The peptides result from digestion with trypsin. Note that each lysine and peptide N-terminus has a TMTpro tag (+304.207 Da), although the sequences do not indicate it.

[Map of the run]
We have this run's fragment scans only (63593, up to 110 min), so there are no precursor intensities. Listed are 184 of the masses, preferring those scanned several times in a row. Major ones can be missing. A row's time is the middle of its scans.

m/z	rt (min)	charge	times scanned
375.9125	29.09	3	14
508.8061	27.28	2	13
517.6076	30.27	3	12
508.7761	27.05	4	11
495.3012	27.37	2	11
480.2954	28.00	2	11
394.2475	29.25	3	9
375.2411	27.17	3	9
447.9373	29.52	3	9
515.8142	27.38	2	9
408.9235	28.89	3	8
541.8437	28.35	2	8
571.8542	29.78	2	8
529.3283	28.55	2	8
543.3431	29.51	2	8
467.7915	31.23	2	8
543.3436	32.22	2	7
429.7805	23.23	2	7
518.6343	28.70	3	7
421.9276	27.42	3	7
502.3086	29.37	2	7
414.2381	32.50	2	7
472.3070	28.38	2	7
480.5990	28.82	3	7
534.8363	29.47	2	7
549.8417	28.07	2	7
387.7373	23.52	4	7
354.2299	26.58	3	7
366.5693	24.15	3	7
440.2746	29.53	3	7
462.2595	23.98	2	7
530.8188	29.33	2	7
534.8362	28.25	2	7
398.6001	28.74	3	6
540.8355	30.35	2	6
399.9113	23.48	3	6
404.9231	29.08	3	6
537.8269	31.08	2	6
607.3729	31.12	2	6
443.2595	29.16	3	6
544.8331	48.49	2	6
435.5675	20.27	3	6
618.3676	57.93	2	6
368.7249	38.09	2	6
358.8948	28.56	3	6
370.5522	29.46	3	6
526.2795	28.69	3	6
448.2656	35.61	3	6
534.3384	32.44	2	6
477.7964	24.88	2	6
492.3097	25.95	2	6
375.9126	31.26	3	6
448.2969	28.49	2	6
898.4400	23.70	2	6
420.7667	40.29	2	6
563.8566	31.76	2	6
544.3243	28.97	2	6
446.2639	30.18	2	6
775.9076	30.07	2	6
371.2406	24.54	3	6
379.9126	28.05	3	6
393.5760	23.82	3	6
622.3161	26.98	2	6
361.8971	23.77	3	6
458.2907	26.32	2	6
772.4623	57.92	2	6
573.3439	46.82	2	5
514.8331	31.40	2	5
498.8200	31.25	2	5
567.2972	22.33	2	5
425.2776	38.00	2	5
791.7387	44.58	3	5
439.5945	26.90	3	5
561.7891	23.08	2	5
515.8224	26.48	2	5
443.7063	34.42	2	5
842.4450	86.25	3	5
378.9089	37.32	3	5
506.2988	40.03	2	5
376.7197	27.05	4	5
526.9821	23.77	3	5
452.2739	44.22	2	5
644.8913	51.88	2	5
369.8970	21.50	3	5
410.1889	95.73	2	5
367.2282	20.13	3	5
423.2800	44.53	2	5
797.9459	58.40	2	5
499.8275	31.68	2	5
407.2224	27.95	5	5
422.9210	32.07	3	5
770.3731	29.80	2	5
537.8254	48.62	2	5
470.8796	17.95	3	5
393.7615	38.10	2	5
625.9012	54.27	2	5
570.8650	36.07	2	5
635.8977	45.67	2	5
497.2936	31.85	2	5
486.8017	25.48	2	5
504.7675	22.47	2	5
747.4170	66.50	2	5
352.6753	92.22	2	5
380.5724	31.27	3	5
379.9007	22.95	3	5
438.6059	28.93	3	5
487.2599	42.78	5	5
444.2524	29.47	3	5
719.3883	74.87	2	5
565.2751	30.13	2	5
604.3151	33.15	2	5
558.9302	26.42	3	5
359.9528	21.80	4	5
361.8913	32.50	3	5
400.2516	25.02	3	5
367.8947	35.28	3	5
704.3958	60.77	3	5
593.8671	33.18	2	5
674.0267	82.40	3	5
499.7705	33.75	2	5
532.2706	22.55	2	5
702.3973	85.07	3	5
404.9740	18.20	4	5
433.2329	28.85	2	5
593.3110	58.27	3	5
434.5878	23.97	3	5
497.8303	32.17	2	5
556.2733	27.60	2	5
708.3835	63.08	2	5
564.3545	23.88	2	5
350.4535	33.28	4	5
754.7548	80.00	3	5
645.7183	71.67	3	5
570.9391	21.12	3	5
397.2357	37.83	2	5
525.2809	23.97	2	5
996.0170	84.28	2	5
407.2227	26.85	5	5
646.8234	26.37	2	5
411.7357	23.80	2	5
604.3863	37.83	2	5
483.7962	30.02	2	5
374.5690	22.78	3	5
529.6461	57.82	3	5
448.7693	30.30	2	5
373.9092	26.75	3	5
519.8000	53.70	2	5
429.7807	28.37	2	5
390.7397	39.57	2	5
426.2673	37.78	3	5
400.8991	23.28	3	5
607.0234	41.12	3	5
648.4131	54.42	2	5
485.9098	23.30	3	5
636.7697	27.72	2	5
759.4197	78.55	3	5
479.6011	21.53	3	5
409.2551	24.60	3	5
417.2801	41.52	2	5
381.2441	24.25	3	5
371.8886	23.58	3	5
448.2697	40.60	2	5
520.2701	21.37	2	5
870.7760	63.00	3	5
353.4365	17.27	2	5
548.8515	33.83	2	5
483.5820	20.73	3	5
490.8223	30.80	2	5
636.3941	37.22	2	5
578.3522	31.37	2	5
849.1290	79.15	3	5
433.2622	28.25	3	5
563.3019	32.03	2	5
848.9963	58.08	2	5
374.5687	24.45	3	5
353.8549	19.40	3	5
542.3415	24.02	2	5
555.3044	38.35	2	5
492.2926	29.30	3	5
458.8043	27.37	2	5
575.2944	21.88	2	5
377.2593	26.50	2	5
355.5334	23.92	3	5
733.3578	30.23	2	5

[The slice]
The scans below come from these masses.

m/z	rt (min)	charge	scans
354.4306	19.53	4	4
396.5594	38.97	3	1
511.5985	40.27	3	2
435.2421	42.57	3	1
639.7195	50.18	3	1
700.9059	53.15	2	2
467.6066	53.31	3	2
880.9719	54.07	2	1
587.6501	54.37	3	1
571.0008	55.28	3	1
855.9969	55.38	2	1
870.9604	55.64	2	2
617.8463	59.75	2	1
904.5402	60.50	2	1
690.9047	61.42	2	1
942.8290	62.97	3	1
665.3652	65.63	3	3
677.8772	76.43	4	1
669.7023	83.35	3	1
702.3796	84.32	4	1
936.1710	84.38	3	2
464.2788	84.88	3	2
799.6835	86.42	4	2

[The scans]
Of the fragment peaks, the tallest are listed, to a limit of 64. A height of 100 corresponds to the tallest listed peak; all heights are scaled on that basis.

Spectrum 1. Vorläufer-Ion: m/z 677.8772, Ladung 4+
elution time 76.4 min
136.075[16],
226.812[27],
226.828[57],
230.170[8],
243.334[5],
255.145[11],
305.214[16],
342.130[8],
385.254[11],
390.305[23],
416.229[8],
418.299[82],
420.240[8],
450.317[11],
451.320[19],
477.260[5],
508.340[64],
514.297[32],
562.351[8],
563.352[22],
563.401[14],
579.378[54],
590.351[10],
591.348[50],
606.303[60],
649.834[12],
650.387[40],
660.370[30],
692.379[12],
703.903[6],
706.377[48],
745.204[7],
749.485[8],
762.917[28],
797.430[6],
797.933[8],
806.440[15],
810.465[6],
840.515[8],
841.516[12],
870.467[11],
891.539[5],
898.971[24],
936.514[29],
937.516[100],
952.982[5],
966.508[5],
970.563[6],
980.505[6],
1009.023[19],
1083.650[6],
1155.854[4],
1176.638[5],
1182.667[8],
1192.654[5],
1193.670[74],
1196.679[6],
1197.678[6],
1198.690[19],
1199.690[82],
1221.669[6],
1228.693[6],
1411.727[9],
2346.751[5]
Assignments: {"y1 +K": 451.320, "y2 +G": 508.340, "y3 +A": 579.378, "y5 +GL": 749.485, "b3 +GED": 606.303, "b9^2": 649.834, "b10 +L": 1411.727, "b10^2": 706.377, "b11^2 +I": 762.917, "b12^2 +S": 806.440, "b13^2 +Q": 870.467, "b14^2 +G": 898.971, "b15^2 +Y": 980.505, "b16^2 +G": 1009.023, "y3-NH3": 562.351, "b12-H2O^2": 797.430, "b12-NH3^2": 797.933, "int(EDP)": 342.130, "immonium Y": 136.075, "intact tag": 305.214}
Call: GEDPPRVDQLISQGYGLAGK
Posterior probability: 99%

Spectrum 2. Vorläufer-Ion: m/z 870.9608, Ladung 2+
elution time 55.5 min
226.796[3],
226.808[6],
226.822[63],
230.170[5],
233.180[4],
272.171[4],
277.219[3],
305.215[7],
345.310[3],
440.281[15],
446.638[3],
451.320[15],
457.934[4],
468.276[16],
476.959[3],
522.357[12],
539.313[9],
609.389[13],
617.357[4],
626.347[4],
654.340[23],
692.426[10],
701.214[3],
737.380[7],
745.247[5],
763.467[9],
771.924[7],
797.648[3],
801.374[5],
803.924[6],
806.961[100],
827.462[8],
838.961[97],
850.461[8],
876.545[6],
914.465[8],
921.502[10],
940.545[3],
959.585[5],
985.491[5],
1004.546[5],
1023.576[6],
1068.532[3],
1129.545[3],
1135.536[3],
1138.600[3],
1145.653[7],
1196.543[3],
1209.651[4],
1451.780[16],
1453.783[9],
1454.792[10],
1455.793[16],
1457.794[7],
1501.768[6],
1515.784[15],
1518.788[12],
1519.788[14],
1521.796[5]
Assignments: {"y1 +K": 451.320, "y2 +A": 522.357, "y3 +S": 609.389, "y5 +AM[Oxidation]": 827.462, "y6 +L": 940.545, "b1 +Y": 468.276, "b2 +A": 539.313, "b3 +D": 654.340, "b4 +M[Oxidation]": 801.374, "b5 +L": 914.465, "b6 +A": 985.491, "y4-CH4SO": 692.426, "y5-CH4SO": 763.467, "y6-CH4SO": 876.545, "y7-CH4SO": 1023.576, "y9-CH4SO": 1209.651, "b4-CH4SO": 737.380, "b5-CH4SO": 850.461, "b6-CH4SO": 921.502, "b7-CH4SO": 1068.532, "a1": 440.281, "a3": 626.347, "parent-CH4SO^2": 838.961, "intact tag": 305.215}
Call: YADM[Oxidation]LAM[Oxidation]SAK
Posterior probability: 99%

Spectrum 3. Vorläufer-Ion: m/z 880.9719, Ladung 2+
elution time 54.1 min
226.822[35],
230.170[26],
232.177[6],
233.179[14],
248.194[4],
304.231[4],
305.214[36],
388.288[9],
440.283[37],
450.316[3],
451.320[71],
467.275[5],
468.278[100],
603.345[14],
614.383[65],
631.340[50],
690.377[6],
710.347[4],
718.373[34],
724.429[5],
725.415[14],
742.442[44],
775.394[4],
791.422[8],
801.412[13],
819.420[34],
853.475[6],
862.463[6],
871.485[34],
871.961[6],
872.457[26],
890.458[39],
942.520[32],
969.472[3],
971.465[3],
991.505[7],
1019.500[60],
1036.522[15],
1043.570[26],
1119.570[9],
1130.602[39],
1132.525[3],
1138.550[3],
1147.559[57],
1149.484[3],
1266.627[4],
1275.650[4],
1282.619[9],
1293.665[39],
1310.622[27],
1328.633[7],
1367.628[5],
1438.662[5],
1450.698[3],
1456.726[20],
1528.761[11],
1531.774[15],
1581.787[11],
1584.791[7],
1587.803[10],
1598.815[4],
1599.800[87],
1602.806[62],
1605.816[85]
Assignments: {"y1 +K": 451.320, "y2 +Y": 614.383, "y3 +Q": 742.442, "y4 +E": 871.485, "y5 +A": 942.520, "y6 +T": 1043.570, "y7 +S": 1130.602, "y8 +Y": 1293.665, "b1 +Y": 468.278, "b2 +Y": 631.340, "b3 +S": 718.373, "b4 +T": 819.420, "b5 +A": 890.458, "b6 +E": 1019.500, "b7 +Q": 1147.559, "b8 +Y": 1310.622, "y3-H2O": 724.429, "y3-NH3": 725.415, "y4-H2O": 853.475, "y8-H2O": 1275.650, "b4-H2O": 801.412, "a1": 440.283, "a2": 603.345, "a3": 690.377, "a4": 791.422, "a5": 862.463, "a6": 991.505, "a7": 1119.570, "a8": 1282.619, "parent-H2O^2": 871.961, "parent-NH3^2": 872.457, "intact tag": 305.214}
Call: YYSTAEQYK
Posterior probability: 99%

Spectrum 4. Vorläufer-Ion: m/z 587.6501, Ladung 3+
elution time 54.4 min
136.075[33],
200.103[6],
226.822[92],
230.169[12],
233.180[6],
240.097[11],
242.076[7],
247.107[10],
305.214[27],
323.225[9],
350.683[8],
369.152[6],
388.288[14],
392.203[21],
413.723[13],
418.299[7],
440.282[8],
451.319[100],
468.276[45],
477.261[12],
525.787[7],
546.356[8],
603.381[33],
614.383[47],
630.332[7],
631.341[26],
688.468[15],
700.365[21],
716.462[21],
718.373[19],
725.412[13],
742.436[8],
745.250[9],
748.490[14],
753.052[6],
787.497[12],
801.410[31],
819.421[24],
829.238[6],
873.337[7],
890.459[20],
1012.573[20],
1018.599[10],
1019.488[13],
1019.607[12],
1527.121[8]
Same neutral mass as scan 3, in a different charge state and at about the same time. Recurring here: that scan's b1, b2, b3, b4, b5, y1, y2 and y3.
Assignments: {"y1 +K": 451.319, "y2 +Y": 614.383, "y3 +Q": 742.436, "b1 +Y": 468.276, "b2 +Y": 631.341, "b3 +S": 718.373, "b4 +T": 819.421, "b5 +A": 890.459, "y3-NH3": 725.412, "b3-H2O": 700.365, "b4-H2O": 801.410, "a1": 440.282, "immonium Y": 136.075, "intact tag": 305.214}
Call: YYSTAEQYK
Posterior probability: 99%

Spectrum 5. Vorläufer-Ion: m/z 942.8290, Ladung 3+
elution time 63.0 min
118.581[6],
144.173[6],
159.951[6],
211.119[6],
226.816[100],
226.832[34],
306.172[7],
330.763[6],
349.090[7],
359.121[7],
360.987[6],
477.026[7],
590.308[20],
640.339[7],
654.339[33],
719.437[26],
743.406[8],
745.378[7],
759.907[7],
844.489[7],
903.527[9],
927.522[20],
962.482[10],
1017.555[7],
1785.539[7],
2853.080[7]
Assignments: {"y4": 719.437, "y6 +PS": 903.527, "y7 +N": 1017.555, "b3 +QYF": 743.406, "b5 +IA": 927.522, "b7^2 +HD": 590.308, "b8^2 +Q": 654.339, "b13^2": 962.482}
Call: QYFIAHDQPIYENPSPGNK
Posterior probability: 90%

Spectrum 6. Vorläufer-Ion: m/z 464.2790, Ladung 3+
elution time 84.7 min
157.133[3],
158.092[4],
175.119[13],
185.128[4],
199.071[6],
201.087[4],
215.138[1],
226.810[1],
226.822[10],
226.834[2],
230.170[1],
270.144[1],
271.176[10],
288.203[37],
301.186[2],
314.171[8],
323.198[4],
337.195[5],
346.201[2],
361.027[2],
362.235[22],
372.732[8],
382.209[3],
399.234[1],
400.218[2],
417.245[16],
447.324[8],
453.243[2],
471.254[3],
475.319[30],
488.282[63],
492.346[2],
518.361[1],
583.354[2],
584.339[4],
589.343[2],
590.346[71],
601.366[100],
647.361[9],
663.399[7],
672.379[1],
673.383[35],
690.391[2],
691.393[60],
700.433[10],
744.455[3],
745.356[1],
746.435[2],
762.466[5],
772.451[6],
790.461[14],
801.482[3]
Assignments: {"y1 +R": 175.119, "y2 +L": 288.203, "y3 +E": 417.245, "y4 +A": 488.282, "y5 +L": 601.366, "y5^2": 301.186, "y6 +V": 700.433, "y7 +T": 801.482, "b1 +G": 362.235, "b2 +I": 475.319, "b3 +D": 590.346, "b4 +T": 691.393, "b5 +V": 790.461, "y1-NH3": 158.092, "y2-NH3": 271.176, "y3-H2O": 399.234, "y3-NH3": 400.218, "y4-NH3": 471.254, "y5-H2O": 583.354, "y5-NH3": 584.339, "b4-H2O": 673.383, "b5-H2O": 772.451, "a2": 447.324, "a4": 663.399, "a5": 762.466, "int(LA-CO)": 157.133, "int(LA)": 185.128, "int(AE)": 201.087, "int(LAE)": 314.171}
Call: GIDTVLAELR
Posterior probability: 99%

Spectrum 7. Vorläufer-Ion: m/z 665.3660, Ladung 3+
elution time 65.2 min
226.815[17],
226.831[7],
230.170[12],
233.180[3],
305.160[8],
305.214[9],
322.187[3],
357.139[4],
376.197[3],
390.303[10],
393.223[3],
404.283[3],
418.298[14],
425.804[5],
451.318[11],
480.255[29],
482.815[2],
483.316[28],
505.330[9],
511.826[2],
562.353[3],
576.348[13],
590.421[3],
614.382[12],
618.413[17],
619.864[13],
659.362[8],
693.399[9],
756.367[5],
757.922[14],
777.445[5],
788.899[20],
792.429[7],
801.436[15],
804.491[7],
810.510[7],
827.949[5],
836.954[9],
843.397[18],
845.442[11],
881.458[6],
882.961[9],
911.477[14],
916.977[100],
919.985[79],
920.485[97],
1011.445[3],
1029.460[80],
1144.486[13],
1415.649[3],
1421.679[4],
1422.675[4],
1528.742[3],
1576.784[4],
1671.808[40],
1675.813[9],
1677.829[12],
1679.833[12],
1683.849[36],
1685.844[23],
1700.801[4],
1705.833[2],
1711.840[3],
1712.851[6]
Assignments: {"y2 +FR": 322.187, "y3 +A": 393.223, "y4 +S": 480.255, "y6 +FE": 756.367, "y7 +S": 843.397, "y9 +GE": 1029.460, "y10 +D": 1144.486, "y11 +K": 1576.784, "y11^2": 788.899, "b1 +I": 418.298, "b2^2 +K": 425.804, "b3^2 +D": 483.316, "b4^2 +G": 511.826, "b5^2 +E": 576.348, "b6^2 +S": 619.864, "b7^2 +F": 693.399, "b8^2 +E": 757.922, "b9^2 +S": 801.436, "b10^2 +A": 836.954, "y2-NH3": 305.160, "y3-NH3": 376.197, "y9-H2O": 1011.445, "b9-H2O^2": 792.429, "b10-H2O^2": 827.949, "a1": 390.303, "parent-H2O^3": 659.362, "intact tag": 305.214}
Call: IKDGESFESAFR
Posterior probability: 99%

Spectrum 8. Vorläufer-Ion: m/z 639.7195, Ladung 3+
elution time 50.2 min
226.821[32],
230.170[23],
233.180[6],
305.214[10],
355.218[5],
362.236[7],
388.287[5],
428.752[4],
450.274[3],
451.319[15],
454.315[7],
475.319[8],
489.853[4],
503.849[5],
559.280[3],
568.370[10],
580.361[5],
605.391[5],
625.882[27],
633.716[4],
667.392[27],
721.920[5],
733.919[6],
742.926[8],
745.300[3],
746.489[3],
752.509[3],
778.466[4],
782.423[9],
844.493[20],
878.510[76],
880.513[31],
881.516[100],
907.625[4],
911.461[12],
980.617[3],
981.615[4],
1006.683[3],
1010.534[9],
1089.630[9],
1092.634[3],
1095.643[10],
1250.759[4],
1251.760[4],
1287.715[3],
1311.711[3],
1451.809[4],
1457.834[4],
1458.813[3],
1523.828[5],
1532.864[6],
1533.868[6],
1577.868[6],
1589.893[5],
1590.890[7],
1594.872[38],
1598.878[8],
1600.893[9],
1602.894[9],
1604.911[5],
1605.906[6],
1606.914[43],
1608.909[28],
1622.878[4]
Assignments: {"y1 +K": 451.319, "y2 +E": 580.361, "y3 +S": 667.392, "y4 +D": 782.423, "y5 +E": 911.461, "y6 +V": 1010.534, "y7^2 +K": 721.920, "y8^2 +L": 778.466, "b1 +G": 362.236, "b2 +L": 475.319, "b3 +K": 907.625, "b3^2": 454.315, "b4 +V": 1006.683, "b4^2": 503.849, "b5^2 +E": 568.370, "b6 +D": 1250.759, "b6^2": 625.882, "b8^2 +SE": 733.919, "parent-H2O^3": 633.716, "intact tag": 305.214, "b6+i": 1251.760}
Call: GLKVEDSEK
Posterior probability: 99%

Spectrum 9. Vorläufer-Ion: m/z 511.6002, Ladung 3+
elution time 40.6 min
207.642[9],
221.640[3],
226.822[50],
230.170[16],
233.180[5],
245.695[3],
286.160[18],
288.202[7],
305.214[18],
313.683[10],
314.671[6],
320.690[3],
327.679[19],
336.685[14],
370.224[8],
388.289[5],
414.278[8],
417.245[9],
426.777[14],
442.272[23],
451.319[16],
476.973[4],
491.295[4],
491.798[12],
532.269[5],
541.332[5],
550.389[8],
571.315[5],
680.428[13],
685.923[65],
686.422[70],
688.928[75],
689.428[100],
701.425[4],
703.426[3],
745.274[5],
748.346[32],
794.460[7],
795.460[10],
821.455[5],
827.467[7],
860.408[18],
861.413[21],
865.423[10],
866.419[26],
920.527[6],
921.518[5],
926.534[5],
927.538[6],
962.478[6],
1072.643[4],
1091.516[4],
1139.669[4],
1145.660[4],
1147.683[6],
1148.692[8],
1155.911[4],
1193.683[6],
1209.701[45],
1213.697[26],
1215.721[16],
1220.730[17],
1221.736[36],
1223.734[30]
Assignments: {"y2 +LR": 288.202, "y3 +E": 417.245, "y4 +D": 532.269, "y6 +SE": 748.346, "y8 +TI": 962.478, "y9 +E": 1091.516, "b1 +H": 442.272, "b1^2": 221.640, "b2 +E": 571.315, "b2^2": 286.160, "b3^2 +T": 336.685, "b3-H2O^2": 327.679, "a1": 414.278, "intact tag": 305.214}
Call: HETISEDELR
Posterior probability: 99%

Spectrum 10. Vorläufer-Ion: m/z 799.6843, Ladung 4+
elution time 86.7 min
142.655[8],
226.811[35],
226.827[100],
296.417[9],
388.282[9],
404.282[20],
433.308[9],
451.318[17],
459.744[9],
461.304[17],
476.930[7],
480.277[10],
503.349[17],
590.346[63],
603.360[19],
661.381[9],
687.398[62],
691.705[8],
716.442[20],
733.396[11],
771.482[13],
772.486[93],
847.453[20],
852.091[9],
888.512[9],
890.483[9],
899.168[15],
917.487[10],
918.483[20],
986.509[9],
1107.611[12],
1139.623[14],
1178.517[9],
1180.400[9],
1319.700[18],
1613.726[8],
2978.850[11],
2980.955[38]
Assignments: {"y5": 603.360, "y6 +I": 716.442, "y9 +YLD": 1107.611, "y11 +PD": 1319.700, "y17^2": 1139.623, "b1 +V": 404.282, "b2 +V": 503.349, "b4 +N[Deamidated]D": 733.396, "b5 +N": 847.453, "b6 +A": 918.483, "a6": 890.483}
Call: VVN[Deamidated]DNAPQTAKEPDYLDIPAFLR
Posterior probability: 80%
Alternatives: VVNDN[Deamidated]APQTAKEPDYLDIPAFLR (10%)

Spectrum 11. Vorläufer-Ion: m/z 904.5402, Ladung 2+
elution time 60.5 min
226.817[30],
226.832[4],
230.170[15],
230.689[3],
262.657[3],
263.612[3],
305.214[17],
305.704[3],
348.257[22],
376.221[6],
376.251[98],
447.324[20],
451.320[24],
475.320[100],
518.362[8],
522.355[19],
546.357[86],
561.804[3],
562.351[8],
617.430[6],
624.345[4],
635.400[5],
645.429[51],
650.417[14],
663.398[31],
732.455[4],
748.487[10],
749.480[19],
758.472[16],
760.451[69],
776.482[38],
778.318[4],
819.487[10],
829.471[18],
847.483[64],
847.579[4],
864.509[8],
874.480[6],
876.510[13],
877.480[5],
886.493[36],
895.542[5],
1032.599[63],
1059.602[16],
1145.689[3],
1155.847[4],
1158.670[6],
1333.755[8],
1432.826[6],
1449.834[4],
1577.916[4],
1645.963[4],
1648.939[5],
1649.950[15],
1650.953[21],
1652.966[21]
Assignments: {"y1 +K": 451.320, "y2 +A": 522.355, "y3 +Q": 650.417, "y4 +V": 749.480, "y5 +D": 864.509, "y7 +PA": 1032.599, "y8 +L": 1145.689, "y10 +ST": 1333.755, "y11 +V": 1432.826, "b1 +A": 376.251, "b2 +V": 475.320, "b3 +S": 562.351, "b4 +T": 663.398, "b5 +L": 776.482, "b8 +PAD": 1059.602, "b9 +V": 1158.670, "y4-NH3": 732.455, "y5-NH3": 847.483, "b5-H2O": 758.472, "a1": 348.257, "a2": 447.324, "a4": 635.400, "a5": 748.487, "parent-H2O^2": 895.542, "intact tag": 305.214}
Call: AVSTLPADVQAK
Posterior probability: 99%

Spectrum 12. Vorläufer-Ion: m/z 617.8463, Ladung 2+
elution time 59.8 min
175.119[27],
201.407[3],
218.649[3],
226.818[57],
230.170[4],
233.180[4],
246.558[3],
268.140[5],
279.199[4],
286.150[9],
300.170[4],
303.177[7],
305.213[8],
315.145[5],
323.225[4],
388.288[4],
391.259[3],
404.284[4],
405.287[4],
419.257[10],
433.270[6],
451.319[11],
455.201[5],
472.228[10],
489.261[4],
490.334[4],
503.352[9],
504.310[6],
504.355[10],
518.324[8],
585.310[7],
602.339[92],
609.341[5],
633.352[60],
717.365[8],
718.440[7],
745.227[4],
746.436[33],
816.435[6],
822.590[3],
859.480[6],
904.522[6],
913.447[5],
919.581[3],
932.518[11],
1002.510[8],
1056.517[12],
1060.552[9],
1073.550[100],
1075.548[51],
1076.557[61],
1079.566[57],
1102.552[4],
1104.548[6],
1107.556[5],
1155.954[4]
Assignments: {"y1 +R": 175.119, "y2 +Q": 303.177, "y3 +W": 489.261, "y4 +L": 602.339, "y5 +D": 717.365, "y6 +V": 816.435, "b1 +N": 419.257, "b2 +V": 518.324, "b3 +D": 633.352, "b4 +L": 746.436, "b5 +W": 932.518, "y2-NH3": 286.150, "y3-NH3": 472.228, "y4-NH3": 585.310, "a1": 391.259, "a2": 490.334, "a4": 718.440, "a5": 904.522, "intact tag": 305.213}
Call: NVDLWQR
Posterior probability: 99%

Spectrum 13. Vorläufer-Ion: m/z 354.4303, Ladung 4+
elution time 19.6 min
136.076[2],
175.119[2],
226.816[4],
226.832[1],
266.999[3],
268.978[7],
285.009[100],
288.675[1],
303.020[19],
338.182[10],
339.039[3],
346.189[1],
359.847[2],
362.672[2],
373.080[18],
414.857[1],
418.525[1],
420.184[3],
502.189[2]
Assignments: {"y1 +R": 175.119, "y2 +Y": 338.182, "y5^2 +RDD": 362.672, "y6^2 +D": 420.184, "b2^2 +RD": 288.675, "b3^2 +D": 346.189, "b6^3 +RDD": 359.847, "immonium Y": 136.076}
Call: RDDRDDYR
Posterior probability: 90%

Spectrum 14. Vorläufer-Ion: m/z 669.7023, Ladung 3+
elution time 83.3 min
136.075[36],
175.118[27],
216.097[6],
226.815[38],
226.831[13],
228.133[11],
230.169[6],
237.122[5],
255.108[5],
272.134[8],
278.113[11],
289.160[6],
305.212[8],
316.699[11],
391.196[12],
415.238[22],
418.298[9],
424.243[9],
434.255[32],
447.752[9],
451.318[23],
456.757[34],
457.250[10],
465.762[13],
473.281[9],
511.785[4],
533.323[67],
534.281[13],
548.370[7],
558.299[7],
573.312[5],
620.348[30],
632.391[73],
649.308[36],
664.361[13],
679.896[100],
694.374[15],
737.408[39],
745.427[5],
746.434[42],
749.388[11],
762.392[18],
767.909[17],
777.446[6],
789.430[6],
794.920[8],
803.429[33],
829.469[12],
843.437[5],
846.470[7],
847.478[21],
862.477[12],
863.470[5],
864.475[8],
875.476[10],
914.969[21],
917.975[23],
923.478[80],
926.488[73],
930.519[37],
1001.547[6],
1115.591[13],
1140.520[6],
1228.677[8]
Assignments: {"y1 +R": 175.118, "y2 +N": 289.160, "y4 +AI": 473.281, "y5 +F": 620.348, "y6 +E": 749.388, "y7 +L": 862.477, "y11^2": 679.896, "y12^2 +D": 737.408, "y13^2 +D": 794.920, "b2 +ND": 534.281, "b3 +D": 649.308, "b4 +L": 762.392, "b5 +L": 875.476, "b7^2 +NR": 573.312, "b9^2 +LE": 694.374, "b10^2 +F": 767.909, "b11^2 +A": 803.429, "y2-NH3": 272.134, "y8-NH3": 1001.547, "y9-NH3": 1115.591, "y9-NH3^2": 558.299, "y10-NH3": 1228.677, "a5": 847.478, "intact tag": 305.212}
Call: NDDLLNRLEFAINR
Posterior probability: 99%

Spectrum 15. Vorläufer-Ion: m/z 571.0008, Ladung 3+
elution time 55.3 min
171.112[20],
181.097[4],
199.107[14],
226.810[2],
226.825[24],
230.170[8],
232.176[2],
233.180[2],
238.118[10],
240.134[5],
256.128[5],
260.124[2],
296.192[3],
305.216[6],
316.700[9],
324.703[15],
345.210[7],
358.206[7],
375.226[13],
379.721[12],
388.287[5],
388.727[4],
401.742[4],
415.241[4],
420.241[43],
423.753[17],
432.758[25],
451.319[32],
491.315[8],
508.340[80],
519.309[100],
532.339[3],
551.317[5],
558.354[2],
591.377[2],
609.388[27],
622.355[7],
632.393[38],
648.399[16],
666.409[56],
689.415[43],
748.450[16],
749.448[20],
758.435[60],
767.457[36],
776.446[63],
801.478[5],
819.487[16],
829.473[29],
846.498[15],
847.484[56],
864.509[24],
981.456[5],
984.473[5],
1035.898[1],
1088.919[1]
Assignments: {"y1 +K": 451.319, "y2 +G": 508.340, "y3 +T": 609.388, "y4 +G": 666.409, "y5 +T": 767.457, "y6 +P": 864.509, "y6^2": 432.758, "b1 +D": 420.241, "b2 +V": 519.309, "b3 +L": 632.393, "b4 +G": 689.415, "b5 +S": 776.446, "b6 +A": 847.484, "y3-H2O": 591.377, "y3-H2O^2": 296.192, "y4-H2O": 648.399, "y4-H2O^2": 324.703, "y5-H2O": 749.448, "y5-H2O^2": 375.226, "y6-H2O": 846.498, "y6-H2O^2": 423.753, "b5-H2O": 758.435, "b6-H2O": 829.473, "a2": 491.315, "a5": 748.450, "a6": 819.487, "int(LG)": 171.112, "int(PT-H2O)": 181.097, "int(PT)": 199.107, "int(SAP-H2O)": 238.118, "int(SAP)": 256.128, "int(TGT)": 260.124, "intact tag": 305.216}
Call: DVLGSAPTGTGK
Posterior probability: 99%

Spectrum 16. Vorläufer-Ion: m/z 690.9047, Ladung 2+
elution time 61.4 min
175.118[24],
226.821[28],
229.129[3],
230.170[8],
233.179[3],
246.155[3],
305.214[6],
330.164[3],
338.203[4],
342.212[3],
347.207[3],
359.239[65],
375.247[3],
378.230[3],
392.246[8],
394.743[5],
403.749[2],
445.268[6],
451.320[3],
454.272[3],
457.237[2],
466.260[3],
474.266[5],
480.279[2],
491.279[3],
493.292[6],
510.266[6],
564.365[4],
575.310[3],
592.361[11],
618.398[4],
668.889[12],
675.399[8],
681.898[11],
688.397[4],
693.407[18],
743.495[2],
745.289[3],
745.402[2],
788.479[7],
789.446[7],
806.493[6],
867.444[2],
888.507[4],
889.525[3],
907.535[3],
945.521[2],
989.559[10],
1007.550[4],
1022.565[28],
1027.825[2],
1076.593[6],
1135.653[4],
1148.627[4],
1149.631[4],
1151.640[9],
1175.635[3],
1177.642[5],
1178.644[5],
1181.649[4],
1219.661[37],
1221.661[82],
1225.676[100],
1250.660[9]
Assignments: {"y1 +R": 175.118, "y2 +A": 246.155, "y3 +L": 359.239, "y4 +D": 474.266, "y5 +T": 575.310, "y6 +I": 688.397, "y7 +T": 789.446, "y8 +V": 888.507, "y9 +T": 989.559, "b1 +S": 392.246, "b2 +T": 493.292, "b3 +V": 592.361, "b4 +T": 693.407, "b5 +I": 806.493, "b6 +T": 907.535, "b7 +D": 1022.565, "b8 +L": 1135.653, "y2-NH3": 229.129, "y3-NH3": 342.212, "y4-NH3": 457.237, "b4-H2O": 675.399, "b5-H2O": 788.479, "b6-H2O": 889.525, "a3": 564.365, "parent-H2O^2": 681.898, "int(ITD)": 330.164, "intact tag": 305.214}
Call: STVTITDLAR
Posterior probability: 99%

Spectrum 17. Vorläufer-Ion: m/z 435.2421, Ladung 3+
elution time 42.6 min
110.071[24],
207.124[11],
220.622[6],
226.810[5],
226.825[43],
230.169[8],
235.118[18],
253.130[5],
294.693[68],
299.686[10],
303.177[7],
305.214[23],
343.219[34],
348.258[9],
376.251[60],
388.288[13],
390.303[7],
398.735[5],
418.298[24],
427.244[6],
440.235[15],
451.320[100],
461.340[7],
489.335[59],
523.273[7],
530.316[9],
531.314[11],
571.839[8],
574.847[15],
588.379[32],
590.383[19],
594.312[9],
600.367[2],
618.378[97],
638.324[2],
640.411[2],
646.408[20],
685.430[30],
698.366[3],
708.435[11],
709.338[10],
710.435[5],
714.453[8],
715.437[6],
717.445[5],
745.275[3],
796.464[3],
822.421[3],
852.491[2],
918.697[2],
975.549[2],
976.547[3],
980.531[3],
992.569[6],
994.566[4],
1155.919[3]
Assignments: {"y2 +QR": 303.177, "y3 +H": 440.235, "y3^2": 220.622, "b1 +L": 418.298, "b3 +LD": 646.408, "b4 +A": 717.445, "y4-CH4SO": 523.273, "y5-CH4SO": 594.312, "y6-CH4SO": 709.338, "y7-CH4SO": 822.421, "a1": 390.303, "immonium H": 110.071, "intact tag": 305.214}
Call: LLDAM[Oxidation]HQR
Posterior probability: 90%

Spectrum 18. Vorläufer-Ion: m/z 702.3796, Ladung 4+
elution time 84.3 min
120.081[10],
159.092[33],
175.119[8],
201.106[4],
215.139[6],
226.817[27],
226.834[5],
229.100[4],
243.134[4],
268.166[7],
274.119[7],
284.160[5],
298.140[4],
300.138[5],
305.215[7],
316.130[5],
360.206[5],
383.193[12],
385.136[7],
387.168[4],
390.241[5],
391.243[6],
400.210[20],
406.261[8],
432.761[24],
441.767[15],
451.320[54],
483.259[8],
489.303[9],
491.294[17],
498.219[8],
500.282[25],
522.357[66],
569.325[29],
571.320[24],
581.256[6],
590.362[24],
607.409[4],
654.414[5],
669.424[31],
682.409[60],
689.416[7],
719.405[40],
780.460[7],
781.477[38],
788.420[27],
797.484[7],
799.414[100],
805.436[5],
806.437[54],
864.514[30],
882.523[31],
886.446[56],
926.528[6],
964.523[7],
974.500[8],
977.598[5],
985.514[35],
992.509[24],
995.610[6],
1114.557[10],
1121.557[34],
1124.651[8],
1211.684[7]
Assignments: {"y1 +K": 451.320, "y2 +A": 522.357, "y3 +F": 669.424, "y4 +Q": 797.484, "y5 +E": 926.528, "b1 +T": 406.261, "b2 +Y": 569.325, "b3 +L": 682.409, "b4 +V": 781.477, "b5 +T": 882.523, "b6 +L": 995.610, "b7 +E": 1124.651, "b8 +S": 1211.684, "y4-NH3": 780.460, "b5-H2O": 864.514, "b6-H2O": 977.598, "a3": 654.414, "int(PVA)": 268.166, "int(SPV)": 284.160, "int(PVAD)": 383.193, "int(PVADD)": 498.219, "immonium F": 120.081, "intact tag": 305.215}
Call: TYLVTLESPVADDTAEQFAK
Posterior probability: 99%
Probably co-isolated: WVESWEVSPMAPVER (3+), giving y1 175.119, y4 500.282, y5 571.320, b2 590.362, b3 719.405, y7 799.414, b4 806.437, y8 886.446, y9 985.514, b5 992.509, y10 1114.557, b6 1121.557

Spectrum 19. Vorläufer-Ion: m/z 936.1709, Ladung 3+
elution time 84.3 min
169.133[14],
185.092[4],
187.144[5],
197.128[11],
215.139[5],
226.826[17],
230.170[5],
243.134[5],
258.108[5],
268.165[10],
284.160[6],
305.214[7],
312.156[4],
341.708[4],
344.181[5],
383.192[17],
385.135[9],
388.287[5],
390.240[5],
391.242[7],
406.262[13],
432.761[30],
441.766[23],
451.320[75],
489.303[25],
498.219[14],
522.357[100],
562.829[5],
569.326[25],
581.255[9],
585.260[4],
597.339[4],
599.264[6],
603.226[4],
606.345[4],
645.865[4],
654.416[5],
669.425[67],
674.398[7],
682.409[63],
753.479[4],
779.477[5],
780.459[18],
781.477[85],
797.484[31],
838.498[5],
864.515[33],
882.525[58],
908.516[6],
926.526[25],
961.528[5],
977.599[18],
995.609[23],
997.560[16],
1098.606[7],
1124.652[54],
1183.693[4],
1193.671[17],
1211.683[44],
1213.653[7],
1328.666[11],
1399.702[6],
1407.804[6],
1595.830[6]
The same neutral mass as scan 18, at another charge and at about the same time. Shared peaks include that scan's b6, b7, b8, y1, y2, y3, y4 and y5.
Assignments: {"y1 +K": 451.320, "y2 +A": 522.357, "y3 +F": 669.425, "y4 +Q": 797.484, "y5 +E": 926.526, "y6 +A": 997.560, "y7 +T": 1098.606, "y9 +DD": 1328.666, "y10 +A": 1399.702, "y12 +PV": 1595.830, "b1 +T": 406.262, "b2 +Y": 569.326, "b3 +L": 682.409, "b4 +V": 781.477, "b5 +T": 882.525, "b6 +L": 995.609, "b7 +E": 1124.652, "b8 +S": 1211.683, "b10 +PV": 1407.804, "y4-H2O": 779.477, "y4-NH3": 780.459, "y5-H2O": 908.516, "b5-H2O": 864.515, "b6-H2O": 977.599, "b8-H2O": 1193.671, "a3": 654.416, "a4": 753.479, "a8": 1183.693, "int(PV-CO)": 169.133, "int(SP)": 185.092, "int(TL-CO)": 187.144, "int(PV)": 197.128, "int(TL)": 215.139, "int(LE)": 243.134, "int(EQ)": 258.108, "int(PVA)": 268.165, "int(SPV)": 284.160, "int(TLE)": 344.181, "int(PVAD)": 383.192, "int(PVADD)": 498.219, "int(PVADDT)": 599.264, "intact tag": 305.214}
Call: TYLVTLESPVADDTAEQFAK
Posterior probability: 99%

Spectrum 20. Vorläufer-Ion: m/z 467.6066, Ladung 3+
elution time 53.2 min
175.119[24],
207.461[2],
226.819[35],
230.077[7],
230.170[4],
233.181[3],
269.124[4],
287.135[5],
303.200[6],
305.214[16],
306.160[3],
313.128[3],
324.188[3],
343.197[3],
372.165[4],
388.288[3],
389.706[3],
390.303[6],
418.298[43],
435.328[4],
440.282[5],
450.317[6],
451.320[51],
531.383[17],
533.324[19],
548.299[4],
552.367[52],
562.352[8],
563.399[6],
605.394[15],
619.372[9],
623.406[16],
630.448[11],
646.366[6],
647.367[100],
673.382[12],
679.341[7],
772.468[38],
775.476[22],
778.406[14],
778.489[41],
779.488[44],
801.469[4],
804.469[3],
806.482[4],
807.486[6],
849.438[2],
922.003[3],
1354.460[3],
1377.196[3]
Assignments: {"y1 +K": 451.320, "y2 +T": 552.367, "y3 +A": 623.406, "b1 +L": 418.298, "b2 +D": 533.324, "b3 +N": 647.367, "b4 +M": 778.406, "b5 +A": 849.438, "y3-H2O": 605.394, "y3-H2O^2": 303.200, "a1": 390.303, "a3": 619.372, "int(DN)": 230.077, "intact tag": 305.214}
Call: LDNMATK
Posterior probability: 99%

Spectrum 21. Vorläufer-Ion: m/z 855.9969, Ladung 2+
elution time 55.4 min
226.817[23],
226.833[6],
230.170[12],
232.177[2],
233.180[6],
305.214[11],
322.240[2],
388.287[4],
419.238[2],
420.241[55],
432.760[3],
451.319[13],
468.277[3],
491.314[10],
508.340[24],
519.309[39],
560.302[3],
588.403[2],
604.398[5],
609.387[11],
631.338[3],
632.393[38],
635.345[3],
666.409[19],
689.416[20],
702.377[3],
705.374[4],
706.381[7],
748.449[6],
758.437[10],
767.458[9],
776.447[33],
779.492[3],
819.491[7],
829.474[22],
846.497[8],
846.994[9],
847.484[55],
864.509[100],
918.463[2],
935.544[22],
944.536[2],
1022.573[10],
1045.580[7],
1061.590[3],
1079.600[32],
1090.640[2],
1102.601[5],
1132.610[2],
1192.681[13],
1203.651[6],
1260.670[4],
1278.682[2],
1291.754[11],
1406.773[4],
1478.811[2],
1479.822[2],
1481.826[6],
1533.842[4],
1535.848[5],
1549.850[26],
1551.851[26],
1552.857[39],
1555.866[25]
Same neutral mass as scan 15, in a different charge state and at about the same time. Recurring here: that scan's b6, y1, y2, y3, y4, y5, y6 and y6^2.
Assignments: {"y1 +K": 451.319, "y2 +G": 508.340, "y3 +T": 609.387, "y4 +G": 666.409, "y5 +T": 767.458, "y6 +P": 864.509, "y6^2": 432.760, "y7 +A": 935.544, "y7^2": 468.277, "y8 +S": 1022.573, "y9 +G": 1079.600, "y10 +L": 1192.681, "y11 +V": 1291.754, "b1 +D": 420.241, "b2 +V": 519.309, "b3 +L": 632.393, "b4 +G": 689.416, "b5 +S": 776.447, "b6 +A": 847.484, "b7 +P": 944.536, "b8 +T": 1045.580, "b9 +G": 1102.601, "b10 +T": 1203.651, "b11 +G": 1260.670, "y6-H2O": 846.497, "y9-H2O": 1061.590, "b5-H2O": 758.437, "b6-H2O": 829.474, "a2": 491.314, "a3": 604.398, "a5": 748.449, "a6": 819.491, "parent-H2O^2": 846.994, "intact tag": 305.214}
Call: DVLGSAPTGTGK
Posterior probability: 99%

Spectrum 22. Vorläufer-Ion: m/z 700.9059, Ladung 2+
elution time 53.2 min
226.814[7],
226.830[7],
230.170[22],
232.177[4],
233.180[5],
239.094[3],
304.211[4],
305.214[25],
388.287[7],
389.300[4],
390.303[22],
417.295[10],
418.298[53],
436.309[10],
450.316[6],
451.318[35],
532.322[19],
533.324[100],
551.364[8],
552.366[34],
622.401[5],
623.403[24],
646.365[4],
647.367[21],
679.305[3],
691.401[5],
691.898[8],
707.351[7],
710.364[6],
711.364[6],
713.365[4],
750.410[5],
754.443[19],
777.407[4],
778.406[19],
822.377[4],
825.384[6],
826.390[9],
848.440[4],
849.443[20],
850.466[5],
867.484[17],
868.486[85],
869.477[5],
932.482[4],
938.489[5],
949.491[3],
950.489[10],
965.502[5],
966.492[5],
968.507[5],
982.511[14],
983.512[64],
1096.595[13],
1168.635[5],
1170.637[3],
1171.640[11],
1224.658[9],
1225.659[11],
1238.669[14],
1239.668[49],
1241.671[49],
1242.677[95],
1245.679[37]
The same neutral mass as scan 20, at another charge and at about the same time. Recurring here: that scan's b1, b2, b3, b4, b5, y1, y2 and y3.
Assignments: {"y1 +K": 451.318, "y2 +T": 552.366, "y3 +A": 623.403, "y4 +M": 754.443, "y5 +N": 868.486, "y6 +D": 983.512, "b1 +L": 418.298, "b2 +D": 533.324, "b3 +N": 647.367, "b4 +M": 778.406, "b5 +A": 849.443, "b6 +T": 950.489, "y6-H2O": 965.502, "y6-NH3": 966.492, "b6-H2O": 932.482, "a1": 390.303, "a4": 750.410, "parent-H2O^2": 691.898, "intact tag": 305.214}
Call: LDNMATK
Posterior probability: 99%

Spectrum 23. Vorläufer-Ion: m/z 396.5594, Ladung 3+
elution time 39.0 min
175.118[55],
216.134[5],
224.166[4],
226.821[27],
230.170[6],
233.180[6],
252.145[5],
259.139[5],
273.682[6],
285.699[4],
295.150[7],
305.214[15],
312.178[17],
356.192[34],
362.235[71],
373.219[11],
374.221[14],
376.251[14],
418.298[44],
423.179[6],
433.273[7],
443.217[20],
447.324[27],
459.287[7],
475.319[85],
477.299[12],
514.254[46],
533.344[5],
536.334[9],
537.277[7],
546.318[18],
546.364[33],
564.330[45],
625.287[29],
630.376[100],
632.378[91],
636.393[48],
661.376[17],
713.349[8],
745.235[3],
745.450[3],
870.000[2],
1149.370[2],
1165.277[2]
Assignments: {"y1 +R": 175.118, "y2 +H": 312.178, "y3 +M": 443.217, "y4 +A": 514.254, "y6 +AQ": 713.349, "b1 +G": 362.235, "b2 +I": 475.319, "b5 +AQA": 745.450, "y2-NH3": 295.150, "y5-NH3": 625.287, "a2": 447.324, "intact tag": 305.214}
Call: GIAQAMHR
Posterior probability: 99%

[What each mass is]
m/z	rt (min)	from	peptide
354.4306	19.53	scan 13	RDDRDDYR
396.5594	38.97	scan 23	GIAQAMHR
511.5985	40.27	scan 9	HETISEDELR
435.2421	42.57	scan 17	LLDAM[Oxidation]HQR
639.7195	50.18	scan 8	GLKVEDSEK
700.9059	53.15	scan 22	LDNMATK
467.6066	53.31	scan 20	LDNMATK
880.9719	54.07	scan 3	YYSTAEQYK
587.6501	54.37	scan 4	YYSTAEQYK
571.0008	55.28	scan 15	DVLGSAPTGTGK
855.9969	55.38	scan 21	DVLGSAPTGTGK
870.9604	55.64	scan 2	YADM[Oxidation]LAM[Oxidation]SAK
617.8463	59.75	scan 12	NVDLWQR
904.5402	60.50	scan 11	AVSTLPADVQAK
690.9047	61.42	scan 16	STVTITDLAR
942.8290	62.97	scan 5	QYFIAHDQPIYENPSPGNK
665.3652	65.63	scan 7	IKDGESFESAFR
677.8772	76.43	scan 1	GEDPPRVDQLISQGYGLAGK
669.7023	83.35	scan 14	NDDLLNRLEFAINR
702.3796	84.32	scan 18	TYLVTLESPVADDTAEQFAK
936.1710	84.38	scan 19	TYLVTLESPVADDTAEQFAK
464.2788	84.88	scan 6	GIDTVLAELR
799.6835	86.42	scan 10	VVN[Deamidated]DNAPQTAKEPDYLDIPAFLR (site uncertain)